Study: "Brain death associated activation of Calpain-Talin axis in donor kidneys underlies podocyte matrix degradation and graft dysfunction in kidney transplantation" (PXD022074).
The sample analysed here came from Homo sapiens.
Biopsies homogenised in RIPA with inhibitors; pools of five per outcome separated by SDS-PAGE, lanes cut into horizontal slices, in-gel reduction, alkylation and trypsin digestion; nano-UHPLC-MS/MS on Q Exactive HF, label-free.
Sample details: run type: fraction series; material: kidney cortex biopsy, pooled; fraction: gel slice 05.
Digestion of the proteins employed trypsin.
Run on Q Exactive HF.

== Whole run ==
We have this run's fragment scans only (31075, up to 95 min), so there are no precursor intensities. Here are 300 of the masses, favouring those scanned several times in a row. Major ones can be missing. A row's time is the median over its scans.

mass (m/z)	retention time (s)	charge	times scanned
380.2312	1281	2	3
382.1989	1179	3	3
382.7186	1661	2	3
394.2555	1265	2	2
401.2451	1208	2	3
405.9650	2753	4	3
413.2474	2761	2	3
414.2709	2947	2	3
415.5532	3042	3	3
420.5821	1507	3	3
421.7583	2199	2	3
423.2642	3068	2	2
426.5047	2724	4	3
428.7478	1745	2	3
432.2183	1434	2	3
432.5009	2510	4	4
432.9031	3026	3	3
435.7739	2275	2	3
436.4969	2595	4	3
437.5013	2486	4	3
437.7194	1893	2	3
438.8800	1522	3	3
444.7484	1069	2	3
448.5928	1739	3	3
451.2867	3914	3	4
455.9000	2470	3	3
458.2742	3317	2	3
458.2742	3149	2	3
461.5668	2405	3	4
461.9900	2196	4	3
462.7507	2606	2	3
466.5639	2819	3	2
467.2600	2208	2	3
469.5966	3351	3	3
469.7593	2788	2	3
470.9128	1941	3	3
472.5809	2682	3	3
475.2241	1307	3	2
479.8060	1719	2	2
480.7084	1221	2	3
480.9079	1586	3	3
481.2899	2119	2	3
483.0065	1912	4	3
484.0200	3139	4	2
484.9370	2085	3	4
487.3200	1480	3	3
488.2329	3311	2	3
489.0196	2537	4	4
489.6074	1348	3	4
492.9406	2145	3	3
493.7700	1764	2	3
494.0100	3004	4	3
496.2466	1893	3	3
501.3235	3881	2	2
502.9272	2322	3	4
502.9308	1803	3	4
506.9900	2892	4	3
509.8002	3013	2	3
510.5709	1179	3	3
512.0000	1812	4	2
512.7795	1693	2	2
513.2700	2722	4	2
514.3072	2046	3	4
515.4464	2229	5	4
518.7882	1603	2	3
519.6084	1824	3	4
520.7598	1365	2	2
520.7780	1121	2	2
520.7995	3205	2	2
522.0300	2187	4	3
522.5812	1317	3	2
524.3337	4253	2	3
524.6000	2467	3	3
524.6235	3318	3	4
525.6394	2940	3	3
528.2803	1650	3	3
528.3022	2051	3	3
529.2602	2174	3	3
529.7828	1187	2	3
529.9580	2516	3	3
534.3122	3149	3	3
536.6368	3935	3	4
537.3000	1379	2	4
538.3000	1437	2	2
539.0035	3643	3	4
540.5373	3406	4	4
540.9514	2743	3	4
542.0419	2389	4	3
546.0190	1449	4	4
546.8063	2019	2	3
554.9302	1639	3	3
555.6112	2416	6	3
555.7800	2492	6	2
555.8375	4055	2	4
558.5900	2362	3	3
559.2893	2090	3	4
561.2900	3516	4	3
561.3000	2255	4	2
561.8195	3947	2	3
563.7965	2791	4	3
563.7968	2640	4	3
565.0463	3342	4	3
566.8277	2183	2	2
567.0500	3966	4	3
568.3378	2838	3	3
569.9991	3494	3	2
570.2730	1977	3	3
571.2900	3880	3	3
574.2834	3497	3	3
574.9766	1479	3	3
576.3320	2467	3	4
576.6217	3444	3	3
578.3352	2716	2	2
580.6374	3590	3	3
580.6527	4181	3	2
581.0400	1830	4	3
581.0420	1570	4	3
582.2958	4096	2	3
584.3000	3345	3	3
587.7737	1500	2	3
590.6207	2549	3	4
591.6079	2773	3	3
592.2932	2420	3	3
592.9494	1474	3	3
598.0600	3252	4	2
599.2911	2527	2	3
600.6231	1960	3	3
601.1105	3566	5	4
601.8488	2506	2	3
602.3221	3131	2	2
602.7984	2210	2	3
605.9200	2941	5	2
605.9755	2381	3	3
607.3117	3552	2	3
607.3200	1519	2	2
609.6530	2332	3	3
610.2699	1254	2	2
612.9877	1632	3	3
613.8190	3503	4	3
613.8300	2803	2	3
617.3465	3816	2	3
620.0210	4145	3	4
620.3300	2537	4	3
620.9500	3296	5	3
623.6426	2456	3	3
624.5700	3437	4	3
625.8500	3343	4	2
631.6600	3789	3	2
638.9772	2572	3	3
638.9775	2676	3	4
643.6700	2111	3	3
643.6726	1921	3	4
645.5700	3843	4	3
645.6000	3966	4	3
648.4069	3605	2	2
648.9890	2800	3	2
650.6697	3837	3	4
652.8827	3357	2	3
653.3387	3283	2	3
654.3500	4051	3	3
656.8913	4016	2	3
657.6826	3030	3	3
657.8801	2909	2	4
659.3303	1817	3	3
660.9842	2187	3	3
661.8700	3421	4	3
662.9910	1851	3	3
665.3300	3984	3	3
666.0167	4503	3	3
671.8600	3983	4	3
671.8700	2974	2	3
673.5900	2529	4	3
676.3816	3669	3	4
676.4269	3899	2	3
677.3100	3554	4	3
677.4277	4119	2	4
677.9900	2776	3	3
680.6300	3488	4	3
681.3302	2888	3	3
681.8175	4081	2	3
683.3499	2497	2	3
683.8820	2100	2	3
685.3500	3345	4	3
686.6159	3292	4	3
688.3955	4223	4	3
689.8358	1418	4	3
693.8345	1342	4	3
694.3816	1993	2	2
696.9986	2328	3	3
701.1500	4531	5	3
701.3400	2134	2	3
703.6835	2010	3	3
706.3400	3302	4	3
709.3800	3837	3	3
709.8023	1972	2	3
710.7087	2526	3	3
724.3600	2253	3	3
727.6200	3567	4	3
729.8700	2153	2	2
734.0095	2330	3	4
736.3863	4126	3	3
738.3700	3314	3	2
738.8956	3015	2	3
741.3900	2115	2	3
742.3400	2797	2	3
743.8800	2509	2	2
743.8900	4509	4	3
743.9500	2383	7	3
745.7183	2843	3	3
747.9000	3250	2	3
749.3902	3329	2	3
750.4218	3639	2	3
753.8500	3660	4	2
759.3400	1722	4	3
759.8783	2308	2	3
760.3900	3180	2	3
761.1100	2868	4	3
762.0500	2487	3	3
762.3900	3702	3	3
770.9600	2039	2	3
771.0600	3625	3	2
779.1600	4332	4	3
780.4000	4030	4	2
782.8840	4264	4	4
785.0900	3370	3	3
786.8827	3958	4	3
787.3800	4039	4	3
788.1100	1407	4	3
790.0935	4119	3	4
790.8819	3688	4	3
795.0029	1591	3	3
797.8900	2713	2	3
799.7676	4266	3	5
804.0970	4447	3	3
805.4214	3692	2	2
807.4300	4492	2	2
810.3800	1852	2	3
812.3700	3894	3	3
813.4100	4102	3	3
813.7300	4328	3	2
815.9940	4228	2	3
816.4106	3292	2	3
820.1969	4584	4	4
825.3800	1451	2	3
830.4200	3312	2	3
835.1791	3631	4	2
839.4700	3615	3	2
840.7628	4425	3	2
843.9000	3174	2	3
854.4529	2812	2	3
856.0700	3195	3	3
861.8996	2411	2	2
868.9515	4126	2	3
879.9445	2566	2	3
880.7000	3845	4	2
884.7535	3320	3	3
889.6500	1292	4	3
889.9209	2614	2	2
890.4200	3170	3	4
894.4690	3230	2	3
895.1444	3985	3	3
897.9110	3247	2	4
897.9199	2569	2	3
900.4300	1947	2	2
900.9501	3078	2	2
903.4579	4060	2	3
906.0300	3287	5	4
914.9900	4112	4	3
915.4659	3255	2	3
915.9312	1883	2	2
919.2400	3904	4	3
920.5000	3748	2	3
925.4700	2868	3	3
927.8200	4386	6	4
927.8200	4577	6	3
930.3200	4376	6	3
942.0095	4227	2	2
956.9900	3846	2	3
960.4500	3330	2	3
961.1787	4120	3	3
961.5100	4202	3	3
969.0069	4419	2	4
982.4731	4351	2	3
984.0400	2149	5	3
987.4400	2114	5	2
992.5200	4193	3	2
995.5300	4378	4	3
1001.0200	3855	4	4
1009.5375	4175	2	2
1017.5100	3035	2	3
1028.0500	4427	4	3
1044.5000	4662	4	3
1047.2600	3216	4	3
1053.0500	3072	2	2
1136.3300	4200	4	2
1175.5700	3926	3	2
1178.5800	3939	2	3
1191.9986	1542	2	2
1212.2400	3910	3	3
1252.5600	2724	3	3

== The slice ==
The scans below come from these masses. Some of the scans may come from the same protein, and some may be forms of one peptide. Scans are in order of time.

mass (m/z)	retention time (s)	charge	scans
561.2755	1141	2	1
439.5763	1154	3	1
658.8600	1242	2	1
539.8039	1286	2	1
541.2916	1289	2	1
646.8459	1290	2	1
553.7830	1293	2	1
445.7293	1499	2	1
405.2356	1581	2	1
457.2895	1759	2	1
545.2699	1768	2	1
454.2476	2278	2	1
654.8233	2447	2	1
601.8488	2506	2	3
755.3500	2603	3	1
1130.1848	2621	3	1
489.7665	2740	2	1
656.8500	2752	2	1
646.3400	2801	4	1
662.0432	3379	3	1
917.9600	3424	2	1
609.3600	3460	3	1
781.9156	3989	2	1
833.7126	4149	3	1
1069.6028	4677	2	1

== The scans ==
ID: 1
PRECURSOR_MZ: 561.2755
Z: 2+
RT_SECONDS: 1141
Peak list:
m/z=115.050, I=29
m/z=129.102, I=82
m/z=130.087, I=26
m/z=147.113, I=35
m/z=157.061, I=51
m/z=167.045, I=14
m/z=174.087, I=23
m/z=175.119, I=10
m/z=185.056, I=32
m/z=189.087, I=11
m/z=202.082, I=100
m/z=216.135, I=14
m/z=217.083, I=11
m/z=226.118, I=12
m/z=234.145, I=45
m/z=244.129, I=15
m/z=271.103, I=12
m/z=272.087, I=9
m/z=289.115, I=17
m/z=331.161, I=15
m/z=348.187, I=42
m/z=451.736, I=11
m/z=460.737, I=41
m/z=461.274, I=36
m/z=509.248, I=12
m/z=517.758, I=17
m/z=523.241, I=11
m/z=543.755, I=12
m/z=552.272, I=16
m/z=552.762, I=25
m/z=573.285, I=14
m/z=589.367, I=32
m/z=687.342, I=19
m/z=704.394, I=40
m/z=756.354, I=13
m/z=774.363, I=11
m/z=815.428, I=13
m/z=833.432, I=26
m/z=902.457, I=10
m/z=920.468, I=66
Sequence: SNSEDKLNSK
Match probability: 0.99
Source protein: STE20-like serine/threonine-protein kinase (SLK, Q9H2G2)
Interpreted peaks:
147.11 y1
234.15 y2
348.19 y3
461.27 y4
589.37 y5
704.39 y6
833.43 y7
920.47 y8
460.74 y8^2
517.76 y9^2
202.08 b2
289.12 b3
774.36 b7
129.10 y1-H2O
130.09 y1-NH3
216.14 y2-H2O
331.16 y3-NH3
815.43 y7-H2O
902.46 y8-H2O
451.74 y8-H2O^2
509.25 y9-NH3^2
185.06 b2-NH3
271.10 b3-H2O
272.09 b3-NH3
756.35 b7-H2O
174.09 a2
552.27 parent-H2O^2
552.76 parent-NH3^2
189.09 int(SE-CO)
217.08 int(SE)
244.13 int(DK)

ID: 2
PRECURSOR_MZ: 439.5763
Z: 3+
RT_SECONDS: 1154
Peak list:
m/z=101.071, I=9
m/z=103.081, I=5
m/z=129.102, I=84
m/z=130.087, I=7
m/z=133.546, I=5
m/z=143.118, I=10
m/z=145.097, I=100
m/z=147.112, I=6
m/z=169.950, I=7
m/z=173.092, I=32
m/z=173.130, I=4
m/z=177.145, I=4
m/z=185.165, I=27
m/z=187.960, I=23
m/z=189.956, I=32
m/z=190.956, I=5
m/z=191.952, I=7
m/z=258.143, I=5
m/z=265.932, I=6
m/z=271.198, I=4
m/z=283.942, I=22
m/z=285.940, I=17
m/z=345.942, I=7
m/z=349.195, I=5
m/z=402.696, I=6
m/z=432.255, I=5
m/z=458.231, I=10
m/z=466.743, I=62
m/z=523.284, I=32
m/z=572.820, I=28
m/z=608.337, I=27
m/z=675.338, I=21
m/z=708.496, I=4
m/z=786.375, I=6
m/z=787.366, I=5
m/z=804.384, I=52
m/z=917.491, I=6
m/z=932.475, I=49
Sequence: TAVIKENEREK
Match probability: 0.99
Source protein: STE20-like serine/threonine-protein kinase (SLK, Q9H2G2)
Interpreted peaks:
147.11 y1
432.26 y3
675.34 y5
804.38 y6
402.70 y6^2
932.48 y7
466.74 y7^2
523.28 y8^2
349.20 y8^3
572.82 y9^2
608.34 y10^2
173.09 b2
129.10 y1-H2O
130.09 y1-NH3
258.14 y2-H2O
786.38 y6-H2O
458.23 y7-NH3^2
145.10 a2

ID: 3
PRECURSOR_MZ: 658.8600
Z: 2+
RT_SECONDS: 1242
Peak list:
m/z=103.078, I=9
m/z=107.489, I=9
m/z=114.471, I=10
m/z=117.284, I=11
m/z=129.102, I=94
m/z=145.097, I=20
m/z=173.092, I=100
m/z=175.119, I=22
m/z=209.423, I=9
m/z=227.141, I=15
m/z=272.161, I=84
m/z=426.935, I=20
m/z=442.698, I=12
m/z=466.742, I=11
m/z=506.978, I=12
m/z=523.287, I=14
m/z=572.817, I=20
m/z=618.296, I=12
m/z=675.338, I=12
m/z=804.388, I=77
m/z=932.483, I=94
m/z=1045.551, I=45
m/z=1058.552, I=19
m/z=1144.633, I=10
The same neutral mass as scan 2, at another charge. Shared peaks include scan 2's b2, y5, y6, y7, y7^2, y8^2 and y9^2.
Sequence: TAVIKENEREK
Match probability: 0.99
Source protein: STE20-like serine/threonine-protein kinase (SLK, Q9H2G2)
Interpreted peaks:
675.34 y5
804.39 y6
932.48 y7
466.74 y7^2
1045.55 y8
523.29 y8^2
1144.63 y9
572.82 y9^2
173.09 b2
272.16 b3
129.10 y1-H2O
145.10 a2

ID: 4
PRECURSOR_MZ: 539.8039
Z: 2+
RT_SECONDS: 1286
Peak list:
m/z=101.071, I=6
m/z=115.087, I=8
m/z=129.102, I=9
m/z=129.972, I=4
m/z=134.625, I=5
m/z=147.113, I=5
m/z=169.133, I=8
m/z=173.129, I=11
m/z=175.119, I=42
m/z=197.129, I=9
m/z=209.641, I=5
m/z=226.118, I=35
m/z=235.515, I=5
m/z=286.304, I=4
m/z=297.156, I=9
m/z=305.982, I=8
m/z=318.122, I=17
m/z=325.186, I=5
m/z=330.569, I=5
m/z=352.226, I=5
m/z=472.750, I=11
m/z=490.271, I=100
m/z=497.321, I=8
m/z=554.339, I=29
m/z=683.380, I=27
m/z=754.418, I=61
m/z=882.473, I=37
Sequence: VPQAEGPPKR
Match probability: 0.99
Source protein: Protein scribble homolog (SCRIB, Q14160)
Interpreted peaks:
175.12 y1
497.32 y4
554.34 y5
683.38 y6
754.42 y7
882.47 y8
490.27 y9^2
197.13 b2
325.19 b3
169.13 a2
226.12 int(PQ)
297.16 int(PQA)
101.07 immonium Q

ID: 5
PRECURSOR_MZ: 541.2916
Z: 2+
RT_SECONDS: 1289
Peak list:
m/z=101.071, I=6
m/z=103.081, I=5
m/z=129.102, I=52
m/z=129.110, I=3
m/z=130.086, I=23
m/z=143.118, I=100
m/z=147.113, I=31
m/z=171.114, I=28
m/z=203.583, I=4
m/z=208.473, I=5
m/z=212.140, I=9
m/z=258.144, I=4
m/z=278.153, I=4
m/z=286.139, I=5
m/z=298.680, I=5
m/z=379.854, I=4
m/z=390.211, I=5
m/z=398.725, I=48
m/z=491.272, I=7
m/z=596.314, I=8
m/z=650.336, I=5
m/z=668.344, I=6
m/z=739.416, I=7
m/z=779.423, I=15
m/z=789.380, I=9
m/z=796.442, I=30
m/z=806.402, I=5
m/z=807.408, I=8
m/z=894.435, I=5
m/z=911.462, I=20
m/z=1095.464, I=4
Sequence: GLDGPRPNQK
Match probability: 0.99
Source protein: Lipopolysaccharide-responsive and beige-like anchor protein (LRBA, P50851)
Interpreted peaks:
147.11 y1
739.42 y6
796.44 y7
398.73 y7^2
911.46 y8
171.11 b2
286.14 b3
596.31 b6
807.41 b8
129.10 y1-H2O
130.09 y1-NH3
779.42 y7-NH3
390.21 y7-NH3^2
894.44 y8-NH3
143.12 a2
258.14 a3
101.07 immonium Q

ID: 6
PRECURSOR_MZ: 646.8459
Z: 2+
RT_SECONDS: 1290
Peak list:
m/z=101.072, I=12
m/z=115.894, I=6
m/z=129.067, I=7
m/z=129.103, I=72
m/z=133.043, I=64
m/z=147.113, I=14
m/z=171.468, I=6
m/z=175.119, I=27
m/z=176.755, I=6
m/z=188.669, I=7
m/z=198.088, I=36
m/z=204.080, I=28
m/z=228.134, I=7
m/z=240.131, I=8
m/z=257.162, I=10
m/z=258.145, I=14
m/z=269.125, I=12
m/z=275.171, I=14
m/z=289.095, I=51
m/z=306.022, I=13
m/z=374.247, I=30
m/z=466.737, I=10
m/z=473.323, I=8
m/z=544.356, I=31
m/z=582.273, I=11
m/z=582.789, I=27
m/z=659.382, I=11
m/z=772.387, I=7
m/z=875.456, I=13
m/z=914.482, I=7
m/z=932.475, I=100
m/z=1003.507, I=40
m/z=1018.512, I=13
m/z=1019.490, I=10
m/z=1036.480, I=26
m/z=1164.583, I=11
Sequence: KKEEQEFVQK
Match probability: 0.98
Source protein: a variant or close relative of STE20-like serine/threonine-protein kinase (SLK, Q9H2G2)
Interpreted peaks:
147.11 y1
275.17 y2
374.25 y3
1036.48 y8
1164.58 y9
582.79 y9^2
772.39 b6
1018.51 b8
129.10 y1-H2O
257.16 y2-H2O
258.15 y2-NH3
101.07 immonium Q

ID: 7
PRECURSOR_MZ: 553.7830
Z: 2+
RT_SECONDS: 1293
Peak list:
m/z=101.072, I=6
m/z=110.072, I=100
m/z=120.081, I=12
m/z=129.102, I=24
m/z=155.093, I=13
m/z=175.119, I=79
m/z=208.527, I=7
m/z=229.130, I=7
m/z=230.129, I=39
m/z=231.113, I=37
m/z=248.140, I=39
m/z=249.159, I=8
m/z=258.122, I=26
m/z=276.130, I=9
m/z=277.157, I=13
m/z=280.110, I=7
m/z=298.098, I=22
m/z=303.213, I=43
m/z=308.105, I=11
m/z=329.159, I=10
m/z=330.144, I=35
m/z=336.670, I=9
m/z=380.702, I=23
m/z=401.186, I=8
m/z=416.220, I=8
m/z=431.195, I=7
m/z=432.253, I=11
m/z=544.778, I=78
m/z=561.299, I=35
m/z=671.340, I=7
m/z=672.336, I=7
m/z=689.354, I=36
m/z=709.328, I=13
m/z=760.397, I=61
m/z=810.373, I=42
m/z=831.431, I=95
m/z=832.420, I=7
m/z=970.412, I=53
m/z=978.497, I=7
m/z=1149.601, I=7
Sequence: QFAAQEEKR
Match probability: 0.99
Source protein: STE20-like serine/threonine-protein kinase (SLK, Q9H2G2)
Interpreted peaks:
175.12 y1
303.21 y2
432.25 y3
561.30 y4
689.35 y5
760.40 y6
380.70 y6^2
831.43 y7
416.22 y7^2
978.50 y8
276.13 b2
671.34 y5-H2O
672.34 y5-NH3
336.67 y5-NH3^2
258.12 b2-H2O
329.16 b3-H2O
330.14 b3-NH3
401.19 b4-NH3
101.07 a1
248.14 a2
544.78 parent-H2O^2
120.08 immonium F

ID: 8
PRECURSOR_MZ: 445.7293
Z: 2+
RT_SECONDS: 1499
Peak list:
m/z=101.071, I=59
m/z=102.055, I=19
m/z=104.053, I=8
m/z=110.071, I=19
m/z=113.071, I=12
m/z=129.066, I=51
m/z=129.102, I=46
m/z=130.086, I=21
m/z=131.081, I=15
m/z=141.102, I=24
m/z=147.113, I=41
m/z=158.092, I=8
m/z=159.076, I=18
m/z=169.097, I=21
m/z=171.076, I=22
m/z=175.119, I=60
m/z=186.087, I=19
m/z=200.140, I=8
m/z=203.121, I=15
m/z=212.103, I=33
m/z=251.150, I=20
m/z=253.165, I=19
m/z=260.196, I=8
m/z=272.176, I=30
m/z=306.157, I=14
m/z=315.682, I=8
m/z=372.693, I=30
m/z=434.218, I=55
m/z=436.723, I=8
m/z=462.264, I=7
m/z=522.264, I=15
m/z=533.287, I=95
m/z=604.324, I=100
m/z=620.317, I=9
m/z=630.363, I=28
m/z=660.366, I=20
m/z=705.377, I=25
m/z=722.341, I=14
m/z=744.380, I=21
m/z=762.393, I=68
Sequence: GAGTAVQMR
Match probability: 0.99
Source protein: Protein scribble homolog (SCRIB, Q14160)
Interpreted peaks:
175.12 y1
306.16 y2
434.22 y3
533.29 y4
604.32 y5
705.38 y6
762.39 y7
129.07 b2
186.09 b3
744.38 y7-H2O
372.69 y7-H2O^2
101.07 a2
158.09 a3
436.72 parent-H2O^2
131.08 int(GT-CO)
159.08 int(GT)
104.05 immonium M

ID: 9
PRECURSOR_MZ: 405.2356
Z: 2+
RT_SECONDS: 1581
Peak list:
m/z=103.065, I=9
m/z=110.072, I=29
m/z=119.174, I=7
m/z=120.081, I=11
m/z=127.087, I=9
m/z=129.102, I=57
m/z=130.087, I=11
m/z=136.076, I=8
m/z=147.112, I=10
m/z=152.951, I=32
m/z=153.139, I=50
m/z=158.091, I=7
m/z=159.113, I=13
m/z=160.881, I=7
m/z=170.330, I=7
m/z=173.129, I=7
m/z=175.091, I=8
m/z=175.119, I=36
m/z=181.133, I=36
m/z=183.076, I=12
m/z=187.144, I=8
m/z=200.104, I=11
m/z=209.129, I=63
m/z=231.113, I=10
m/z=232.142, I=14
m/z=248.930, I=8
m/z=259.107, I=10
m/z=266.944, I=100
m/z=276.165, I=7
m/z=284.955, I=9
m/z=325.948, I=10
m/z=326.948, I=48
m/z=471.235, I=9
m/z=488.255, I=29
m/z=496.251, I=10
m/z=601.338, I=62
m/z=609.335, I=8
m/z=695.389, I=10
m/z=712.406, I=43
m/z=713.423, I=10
Sequence: no peptide assigned

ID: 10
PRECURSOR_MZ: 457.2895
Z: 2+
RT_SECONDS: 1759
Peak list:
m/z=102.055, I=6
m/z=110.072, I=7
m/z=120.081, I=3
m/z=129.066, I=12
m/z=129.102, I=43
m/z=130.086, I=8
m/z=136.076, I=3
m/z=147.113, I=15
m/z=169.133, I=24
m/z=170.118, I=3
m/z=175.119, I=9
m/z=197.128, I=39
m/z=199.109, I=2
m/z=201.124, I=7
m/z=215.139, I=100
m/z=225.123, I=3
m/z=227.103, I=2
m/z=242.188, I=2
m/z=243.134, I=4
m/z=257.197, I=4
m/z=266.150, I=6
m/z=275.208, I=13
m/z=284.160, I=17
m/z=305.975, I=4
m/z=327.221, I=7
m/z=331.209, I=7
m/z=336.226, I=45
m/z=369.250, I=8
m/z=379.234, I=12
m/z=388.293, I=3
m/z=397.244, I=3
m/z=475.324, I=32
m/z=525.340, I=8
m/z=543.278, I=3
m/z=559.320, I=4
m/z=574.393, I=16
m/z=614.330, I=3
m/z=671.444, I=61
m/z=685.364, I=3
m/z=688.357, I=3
Sequence: EIPVSIKK
Match probability: 0.99
Source protein: STE20-like serine/threonine-protein kinase (SLK, Q9H2G2)
Interpreted peaks:
147.11 y1
275.21 y2
388.29 y3
475.32 y4
574.39 y5
671.44 y6
336.23 y6^2
243.13 b2
129.10 y1-H2O
130.09 y1-NH3
257.20 y2-H2O
327.22 y6-H2O^2
225.12 b2-H2O
102.06 a1
215.14 a2
169.13 int(PV-CO)
197.13 int(PV)
201.12 int(SI)
242.19 int(IK)
266.15 int(PVS-H2O)
284.16 int(PVS)
397.24 int(IPVS)
525.34 int(PVSIK)

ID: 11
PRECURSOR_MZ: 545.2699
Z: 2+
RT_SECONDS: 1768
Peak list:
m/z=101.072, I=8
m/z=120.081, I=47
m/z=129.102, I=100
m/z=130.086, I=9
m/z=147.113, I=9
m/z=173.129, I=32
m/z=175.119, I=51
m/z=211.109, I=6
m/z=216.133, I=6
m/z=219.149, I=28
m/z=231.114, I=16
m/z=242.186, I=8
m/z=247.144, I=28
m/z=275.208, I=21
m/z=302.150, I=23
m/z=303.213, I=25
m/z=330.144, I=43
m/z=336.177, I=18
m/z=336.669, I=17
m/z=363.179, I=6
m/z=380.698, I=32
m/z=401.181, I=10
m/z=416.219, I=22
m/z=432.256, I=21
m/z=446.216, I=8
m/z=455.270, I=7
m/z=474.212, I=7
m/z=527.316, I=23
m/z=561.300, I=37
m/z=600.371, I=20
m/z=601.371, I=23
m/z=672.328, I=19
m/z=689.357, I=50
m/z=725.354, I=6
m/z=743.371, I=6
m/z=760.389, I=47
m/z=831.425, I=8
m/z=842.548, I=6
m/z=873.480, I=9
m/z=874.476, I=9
Against scan 7, this peptide measures about 17.03 Da lighter. The peaks in common include scan 7's y2, y3, y4, y5, y6, y6^2, y7 and y7^2.
Sequence: (pyro)-QFAAQEEKR
Match probability: 0.99
Source protein: STE20-like serine/threonine-protein kinase (SLK, Q9H2G2)
Interpreted peaks:
175.12 y1
303.21 y2
432.26 y3
561.30 y4
689.36 y5
760.39 y6
380.70 y6^2
831.43 y7
416.22 y7^2
330.14 b3
401.18 b4
672.33 y5-NH3
336.18 y5-H2O^2
336.67 y5-NH3^2
743.37 y6-NH3
231.11 a2
302.15 a3
101.07 immonium Q
120.08 immonium F

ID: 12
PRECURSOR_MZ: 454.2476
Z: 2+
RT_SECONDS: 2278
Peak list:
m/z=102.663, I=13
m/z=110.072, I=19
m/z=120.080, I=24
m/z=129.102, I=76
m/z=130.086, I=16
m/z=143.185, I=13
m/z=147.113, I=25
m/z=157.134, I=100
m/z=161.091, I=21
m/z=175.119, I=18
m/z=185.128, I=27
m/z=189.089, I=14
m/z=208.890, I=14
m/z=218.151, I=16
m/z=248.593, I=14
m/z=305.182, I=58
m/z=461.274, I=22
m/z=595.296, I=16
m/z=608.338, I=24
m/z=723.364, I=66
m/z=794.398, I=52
Sequence: LADFGVSAK
Match probability: 0.99
Source protein: STE20-like serine/threonine-protein kinase (SLK, Q9H2G2) (or a close relative)
Interpreted peaks:
147.11 y1
218.15 y2
305.18 y3
461.27 y5
608.34 y6
723.36 y7
794.40 y8
185.13 b2
129.10 y1-H2O
130.09 y1-NH3
157.13 a2
120.08 immonium F

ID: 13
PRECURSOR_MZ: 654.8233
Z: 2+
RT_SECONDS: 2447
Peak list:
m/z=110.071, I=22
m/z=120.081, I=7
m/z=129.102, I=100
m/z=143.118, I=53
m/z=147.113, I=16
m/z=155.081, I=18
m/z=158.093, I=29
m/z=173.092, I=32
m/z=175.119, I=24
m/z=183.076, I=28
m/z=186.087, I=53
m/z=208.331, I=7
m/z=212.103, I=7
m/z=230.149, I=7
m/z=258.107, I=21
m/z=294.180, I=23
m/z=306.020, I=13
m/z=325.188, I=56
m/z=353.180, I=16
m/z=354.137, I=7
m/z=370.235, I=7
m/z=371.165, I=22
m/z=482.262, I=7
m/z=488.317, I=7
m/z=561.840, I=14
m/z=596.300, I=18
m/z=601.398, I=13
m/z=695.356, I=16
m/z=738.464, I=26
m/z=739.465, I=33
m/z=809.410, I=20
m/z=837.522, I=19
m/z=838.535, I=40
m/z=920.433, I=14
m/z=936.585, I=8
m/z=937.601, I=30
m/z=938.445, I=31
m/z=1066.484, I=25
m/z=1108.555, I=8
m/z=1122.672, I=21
Sequence: EAGIENVNSTKF
Match probability: 0.99
Source protein: ATP-binding cassette sub-family C member 2 (ABCC2, Q92887)
Interpreted peaks:
294.18 y2
482.26 y4
596.30 y5
809.41 y7
938.45 y8
1108.56 y10
258.11 b3
920.43 y8-H2O
183.08 b2-H2O
353.18 b4-H2O
173.09 a2
120.08 immonium F
Likely co-fragmented peptide: NAGQVVHLTLVR, charge 2, m/z 653.88; its peaks: y1 175.12, b2 186.09, b4 371.17, y4 488.32, y5 601.40, y7 837.52

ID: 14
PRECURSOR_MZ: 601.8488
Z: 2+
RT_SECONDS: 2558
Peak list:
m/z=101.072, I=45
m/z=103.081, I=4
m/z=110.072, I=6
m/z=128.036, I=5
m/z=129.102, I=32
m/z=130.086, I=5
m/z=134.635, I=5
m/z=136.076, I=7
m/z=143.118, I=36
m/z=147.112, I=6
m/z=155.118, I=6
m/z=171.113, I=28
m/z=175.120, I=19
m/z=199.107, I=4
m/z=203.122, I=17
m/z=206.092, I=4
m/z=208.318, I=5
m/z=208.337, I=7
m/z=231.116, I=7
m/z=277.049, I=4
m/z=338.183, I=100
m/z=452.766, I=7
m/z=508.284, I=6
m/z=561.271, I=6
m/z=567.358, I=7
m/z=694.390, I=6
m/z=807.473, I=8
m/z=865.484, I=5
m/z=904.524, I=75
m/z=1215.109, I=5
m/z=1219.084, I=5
Sequence: GLQPLKLDYR
Match probability: 0.99
Source protein: Protein scribble homolog (SCRIB, Q14160)
Interpreted peaks:
175.12 y1
338.18 y2
694.39 y5
807.47 y6
904.52 y7
452.77 y7^2
171.11 b2
508.28 y8-NH3^2
143.12 a2
101.07 immonium Q
136.08 immonium Y

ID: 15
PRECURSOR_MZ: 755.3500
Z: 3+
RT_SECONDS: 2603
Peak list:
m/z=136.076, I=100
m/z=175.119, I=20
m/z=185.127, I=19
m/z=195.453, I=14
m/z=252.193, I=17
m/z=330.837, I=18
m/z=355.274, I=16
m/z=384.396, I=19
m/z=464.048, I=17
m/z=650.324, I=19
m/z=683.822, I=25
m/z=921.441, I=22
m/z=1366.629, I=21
Sequence: LAYGGYEGSPQGYAEASMEKR
Match probability: 0.90
Source protein: Tensin-2 (TNS2, Q63HR2)
Interpreted peaks:
175.12 y1
650.32 y5
921.44 y8
1366.63 y12
683.82 y12^2
185.13 b2
136.08 immonium Y

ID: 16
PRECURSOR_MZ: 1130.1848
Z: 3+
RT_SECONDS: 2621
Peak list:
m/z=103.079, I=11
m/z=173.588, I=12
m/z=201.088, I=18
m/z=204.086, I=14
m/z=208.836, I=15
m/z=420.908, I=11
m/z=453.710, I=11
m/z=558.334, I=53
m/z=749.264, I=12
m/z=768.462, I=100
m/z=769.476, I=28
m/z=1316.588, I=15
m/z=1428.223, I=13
Sequence: AEVTEEVEDGKEEDEEEETENSLPIPASKR
Match probability: 0.60
Next best: other (0.40)
Source protein: STE20-like serine/threonine-protein kinase (SLK, Q9H2G2), if the peptide is right
Interpreted peaks:
558.33 y5
768.46 y7
201.09 b2
1316.59 b12

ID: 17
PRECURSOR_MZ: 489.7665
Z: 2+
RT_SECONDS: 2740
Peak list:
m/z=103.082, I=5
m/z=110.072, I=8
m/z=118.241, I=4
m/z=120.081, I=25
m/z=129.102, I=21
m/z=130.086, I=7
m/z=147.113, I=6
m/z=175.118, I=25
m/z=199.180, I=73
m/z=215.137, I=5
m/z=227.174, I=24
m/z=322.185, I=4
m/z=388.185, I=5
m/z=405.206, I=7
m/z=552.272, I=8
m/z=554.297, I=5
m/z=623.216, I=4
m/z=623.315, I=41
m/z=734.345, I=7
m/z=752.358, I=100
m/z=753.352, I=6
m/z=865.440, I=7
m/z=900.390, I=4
Sequence: LLEAFTER
Match probability: 0.99
Source protein: Golgi-specific brefeldin A-resistance guanine nucleotide exchange factor 1 (GBF1, Q92538)
Interpreted peaks:
175.12 y1
405.21 y3
552.27 y4
623.32 y5
752.36 y6
865.44 y7
227.17 b2
388.19 y3-NH3
734.35 y6-H2O
199.18 a2
120.08 immonium F

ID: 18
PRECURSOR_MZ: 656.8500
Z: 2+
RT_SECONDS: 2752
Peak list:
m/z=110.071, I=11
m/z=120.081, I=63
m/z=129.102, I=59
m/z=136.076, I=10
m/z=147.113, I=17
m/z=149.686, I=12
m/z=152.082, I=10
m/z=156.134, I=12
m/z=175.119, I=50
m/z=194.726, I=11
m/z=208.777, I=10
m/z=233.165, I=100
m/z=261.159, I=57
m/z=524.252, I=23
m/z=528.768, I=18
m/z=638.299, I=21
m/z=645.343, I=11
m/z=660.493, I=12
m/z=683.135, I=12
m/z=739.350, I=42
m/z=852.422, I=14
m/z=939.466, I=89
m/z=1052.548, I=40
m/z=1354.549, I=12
Sequence: FLISLTNPHDR
Match probability: 0.90
Source protein: Golgi-specific brefeldin A-resistance guanine nucleotide exchange factor 1 (GBF1, Q92538)
Interpreted peaks:
175.12 y1
524.25 y4
638.30 y5
739.35 y6
852.42 y7
939.47 y8
1052.55 y9
261.16 b2
233.17 a2
110.07 immonium H
120.08 immonium F

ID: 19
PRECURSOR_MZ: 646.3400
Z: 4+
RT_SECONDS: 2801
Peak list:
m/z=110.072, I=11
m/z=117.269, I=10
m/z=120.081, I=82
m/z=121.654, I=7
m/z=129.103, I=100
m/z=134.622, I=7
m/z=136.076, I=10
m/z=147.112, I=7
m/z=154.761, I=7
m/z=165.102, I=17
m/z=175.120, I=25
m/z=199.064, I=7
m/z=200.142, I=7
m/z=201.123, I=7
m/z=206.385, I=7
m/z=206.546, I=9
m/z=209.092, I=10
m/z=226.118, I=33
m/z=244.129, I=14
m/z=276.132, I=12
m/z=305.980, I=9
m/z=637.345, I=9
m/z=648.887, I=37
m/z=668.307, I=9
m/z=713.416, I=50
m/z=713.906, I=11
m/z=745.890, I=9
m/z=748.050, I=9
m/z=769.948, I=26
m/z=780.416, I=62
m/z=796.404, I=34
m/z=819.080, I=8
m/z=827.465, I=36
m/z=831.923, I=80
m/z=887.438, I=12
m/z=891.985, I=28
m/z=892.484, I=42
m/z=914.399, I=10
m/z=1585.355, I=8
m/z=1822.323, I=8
Sequence: KDPSEDKEDIESNLLRPTGVALR
Match probability: 0.90
Source protein: Dysferlin (DYSF, O75923)
Interpreted peaks:
175.12 y1
713.42 y7
648.89 y12^2
769.95 y14^2
827.47 y15^2
891.99 y16^2
748.05 y20^3
780.42 y21^3
244.13 b2
226.12 b2-H2O
892.48 y16^2+i

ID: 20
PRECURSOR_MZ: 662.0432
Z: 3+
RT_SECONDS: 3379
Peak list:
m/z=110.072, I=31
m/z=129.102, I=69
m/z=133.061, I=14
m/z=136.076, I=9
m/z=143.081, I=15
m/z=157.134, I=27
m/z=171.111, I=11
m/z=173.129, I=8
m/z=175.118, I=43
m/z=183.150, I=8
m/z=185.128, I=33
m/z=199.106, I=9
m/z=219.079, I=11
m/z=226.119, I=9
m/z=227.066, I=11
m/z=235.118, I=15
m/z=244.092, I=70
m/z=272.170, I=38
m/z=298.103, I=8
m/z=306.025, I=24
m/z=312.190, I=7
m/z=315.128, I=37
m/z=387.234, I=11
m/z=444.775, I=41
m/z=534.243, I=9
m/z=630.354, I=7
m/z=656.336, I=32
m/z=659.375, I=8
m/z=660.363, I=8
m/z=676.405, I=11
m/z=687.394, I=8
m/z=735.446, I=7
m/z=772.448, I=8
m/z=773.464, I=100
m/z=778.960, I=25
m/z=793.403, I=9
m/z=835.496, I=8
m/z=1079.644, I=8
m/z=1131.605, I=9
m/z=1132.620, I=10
Sequence: DQAIALLKDKDPGAFLIR
Match probability: 0.90
Source protein: Tensin-2 (TNS2, Q63HR2)
Interpreted peaks:
175.12 y1
676.41 y6
773.46 y7
387.23 y7^2
1131.61 y10
630.35 y11^2
778.96 y14^2
835.50 y15^2
244.09 b2
315.13 b3
659.38 y6-NH3
227.07 b2-NH3
298.10 b3-NH3
157.13 int(AI-CO)
185.13 int(AI)
226.12 int(PGA)

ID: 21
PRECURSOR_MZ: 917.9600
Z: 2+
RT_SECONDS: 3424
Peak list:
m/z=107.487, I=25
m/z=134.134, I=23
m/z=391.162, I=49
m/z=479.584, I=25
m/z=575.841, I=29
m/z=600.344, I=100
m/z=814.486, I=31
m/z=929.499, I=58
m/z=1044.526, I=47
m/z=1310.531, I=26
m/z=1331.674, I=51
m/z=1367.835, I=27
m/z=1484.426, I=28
Sequence: FAGDISTVDDTLPQSLR
Match probability: 0.90
Source protein: ATP-binding cassette sub-family C member 2 (ABCC2, Q92887)
Interpreted peaks:
600.34 y5
929.50 y8
1044.53 y9
1331.67 y12
391.16 b4

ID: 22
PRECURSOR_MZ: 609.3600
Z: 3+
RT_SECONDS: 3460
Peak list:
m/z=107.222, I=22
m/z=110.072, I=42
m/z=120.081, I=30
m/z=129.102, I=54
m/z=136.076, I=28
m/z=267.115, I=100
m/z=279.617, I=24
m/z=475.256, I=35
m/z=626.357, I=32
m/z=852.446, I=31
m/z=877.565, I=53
Sequence: GGGLRLPLLPPESPGPLR
Match probability: 0.60
Next best: other (0.40)
Source protein: Protein scribble homolog (SCRIB, Q14160), if the peptide is right
Interpreted peaks:
626.36 y6
852.45 y8
475.26 y9^2
877.57 b9

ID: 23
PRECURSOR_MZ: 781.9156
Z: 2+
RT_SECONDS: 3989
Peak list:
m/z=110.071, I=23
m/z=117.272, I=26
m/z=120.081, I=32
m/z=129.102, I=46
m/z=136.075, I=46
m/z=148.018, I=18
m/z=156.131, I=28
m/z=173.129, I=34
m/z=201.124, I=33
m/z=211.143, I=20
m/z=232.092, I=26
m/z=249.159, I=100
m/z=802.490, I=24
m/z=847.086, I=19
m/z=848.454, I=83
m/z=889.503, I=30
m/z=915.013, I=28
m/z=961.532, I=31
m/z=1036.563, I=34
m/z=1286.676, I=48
Sequence: YISYFSGLLSGSIR
Match probability: 0.90
Source protein: Tensin-2 (TNS2, Q63HR2)
Interpreted peaks:
802.49 y8
889.50 y9
1036.56 y10
1286.68 y12
249.16 a2
173.13 int(IS-CO)
201.12 int(IS)
232.09 int(SGS)
120.08 immonium F
136.08 immonium Y

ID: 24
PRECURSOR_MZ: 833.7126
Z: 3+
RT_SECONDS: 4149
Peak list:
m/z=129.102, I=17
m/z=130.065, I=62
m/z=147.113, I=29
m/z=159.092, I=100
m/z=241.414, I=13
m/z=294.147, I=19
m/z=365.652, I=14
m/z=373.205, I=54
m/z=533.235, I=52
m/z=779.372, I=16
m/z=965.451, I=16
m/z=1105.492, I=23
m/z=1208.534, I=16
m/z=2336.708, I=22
Sequence: DSFRPSAGWTWAGDWFVC(cam)PEK
Match probability: 0.90
Source protein: Dysferlin (DYSF, O75923)
Interpreted peaks:
147.11 y1
373.21 y3
533.24 y4
779.37 y6
965.45 y7
1208.53 y10
1105.49 b10
129.10 y1-H2O
130.07 y2-NH3^2
159.09 immonium W

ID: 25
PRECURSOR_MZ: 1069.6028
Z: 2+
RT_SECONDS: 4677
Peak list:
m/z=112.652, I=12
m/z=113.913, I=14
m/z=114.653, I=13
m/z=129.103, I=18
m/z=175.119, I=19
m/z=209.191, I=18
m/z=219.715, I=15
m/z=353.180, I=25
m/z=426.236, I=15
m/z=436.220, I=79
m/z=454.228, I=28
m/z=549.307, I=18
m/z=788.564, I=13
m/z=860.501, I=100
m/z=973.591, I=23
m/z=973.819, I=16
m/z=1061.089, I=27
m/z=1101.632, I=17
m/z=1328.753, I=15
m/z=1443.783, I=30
Sequence: (pyro)-QLQTLKDNLQLPLQFLSR
Match probability: 0.90
Source protein: NPC intracellular cholesterol transporter 1 (NPC1, O15118)
Interpreted peaks:
175.12 y1
860.50 y7
973.59 y8
1101.63 y9
1328.75 y11
1443.78 y12
353.18 b3
454.23 b4
436.22 b4-H2O
549.31 b5-H2O
426.24 a4
1061.09 parent-NH3^2

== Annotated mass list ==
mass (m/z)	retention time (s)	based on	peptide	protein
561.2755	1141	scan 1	SNSEDKLNSK	SLK
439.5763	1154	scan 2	TAVIKENEREK	SLK
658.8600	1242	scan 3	TAVIKENEREK	SLK
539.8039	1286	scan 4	VPQAEGPPKR	SCRIB
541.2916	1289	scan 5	GLDGPRPNQK	LRBA
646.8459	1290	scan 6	KKEEQEFVQK	a variant or close relative of SLK
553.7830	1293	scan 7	QFAAQEEKR	SLK
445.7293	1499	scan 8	GAGTAVQMR	SCRIB
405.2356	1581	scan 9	unlabelled	-
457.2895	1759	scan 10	EIPVSIKK	SLK
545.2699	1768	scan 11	(pyro)-QFAAQEEKR	SLK
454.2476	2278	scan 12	LADFGVSAK	SLK (or a close relative)
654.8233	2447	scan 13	EAGIENVNSTKF	ABCC2
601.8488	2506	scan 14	GLQPLKLDYR	SCRIB
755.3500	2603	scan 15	LAYGGYEGSPQGYAEASMEKR	TNS2
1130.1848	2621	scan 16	AEVTEEVEDGKEEDEEEETENSLPIPASKR (uncertain)	SLK, if the peptide is right
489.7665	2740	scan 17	LLEAFTER	GBF1
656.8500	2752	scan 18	FLISLTNPHDR	GBF1
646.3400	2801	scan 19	KDPSEDKEDIESNLLRPTGVALR	DYSF
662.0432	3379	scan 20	DQAIALLKDKDPGAFLIR	TNS2
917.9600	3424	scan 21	FAGDISTVDDTLPQSLR	ABCC2
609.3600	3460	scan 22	GGGLRLPLLPPESPGPLR (uncertain)	SCRIB, if the peptide is right
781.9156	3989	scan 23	YISYFSGLLSGSIR	TNS2
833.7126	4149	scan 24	DSFRPSAGWTWAGDWFVC(cam)PEK	DYSF
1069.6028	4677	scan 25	(pyro)-QLQTLKDNLQLPLQFLSR	NPC1

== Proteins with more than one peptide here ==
- Scans 1, 2, 3, 6, 7, 10, 11 and 12: 6 peptides of STE20-like serine/threonine-protein kinase (SLK, Q9H2G2) or of its close relatives. Scan 16 may belong here too.
- Scans 4, 8 and 14: 3 peptides of Protein scribble homolog (SCRIB, Q14160). These scans cover residues 802-810, 1260-1269 and 1367-1376 of its 1655 residues. Scan 22 may belong here too.
- Scans 13 and 21: 2 peptides of ATP-binding cassette sub-family C member 2 (ABCC2, Q92887). These scans cover residues 1084-1100 and 1534-1545 of its 1545 residues.
- Scans 15, 20 and 23: 3 peptides of Tensin-2 (TNS2, Q63HR2). These scans cover residues 283-296, 621-641 and 1148-1165 of its 1409 residues.
- Scans 17 and 18: 2 peptides of Golgi-specific brefeldin A-resistance guanine nucleotide exchange factor 1 (GBF1, Q92538). These scans cover residues 411-421 and 802-809 of its 1860 residues.
- Scans 19 and 24: 2 peptides of Dysferlin (DYSF, O75923). These scans cover residues 355-377 and 916-936 of its 2080 residues.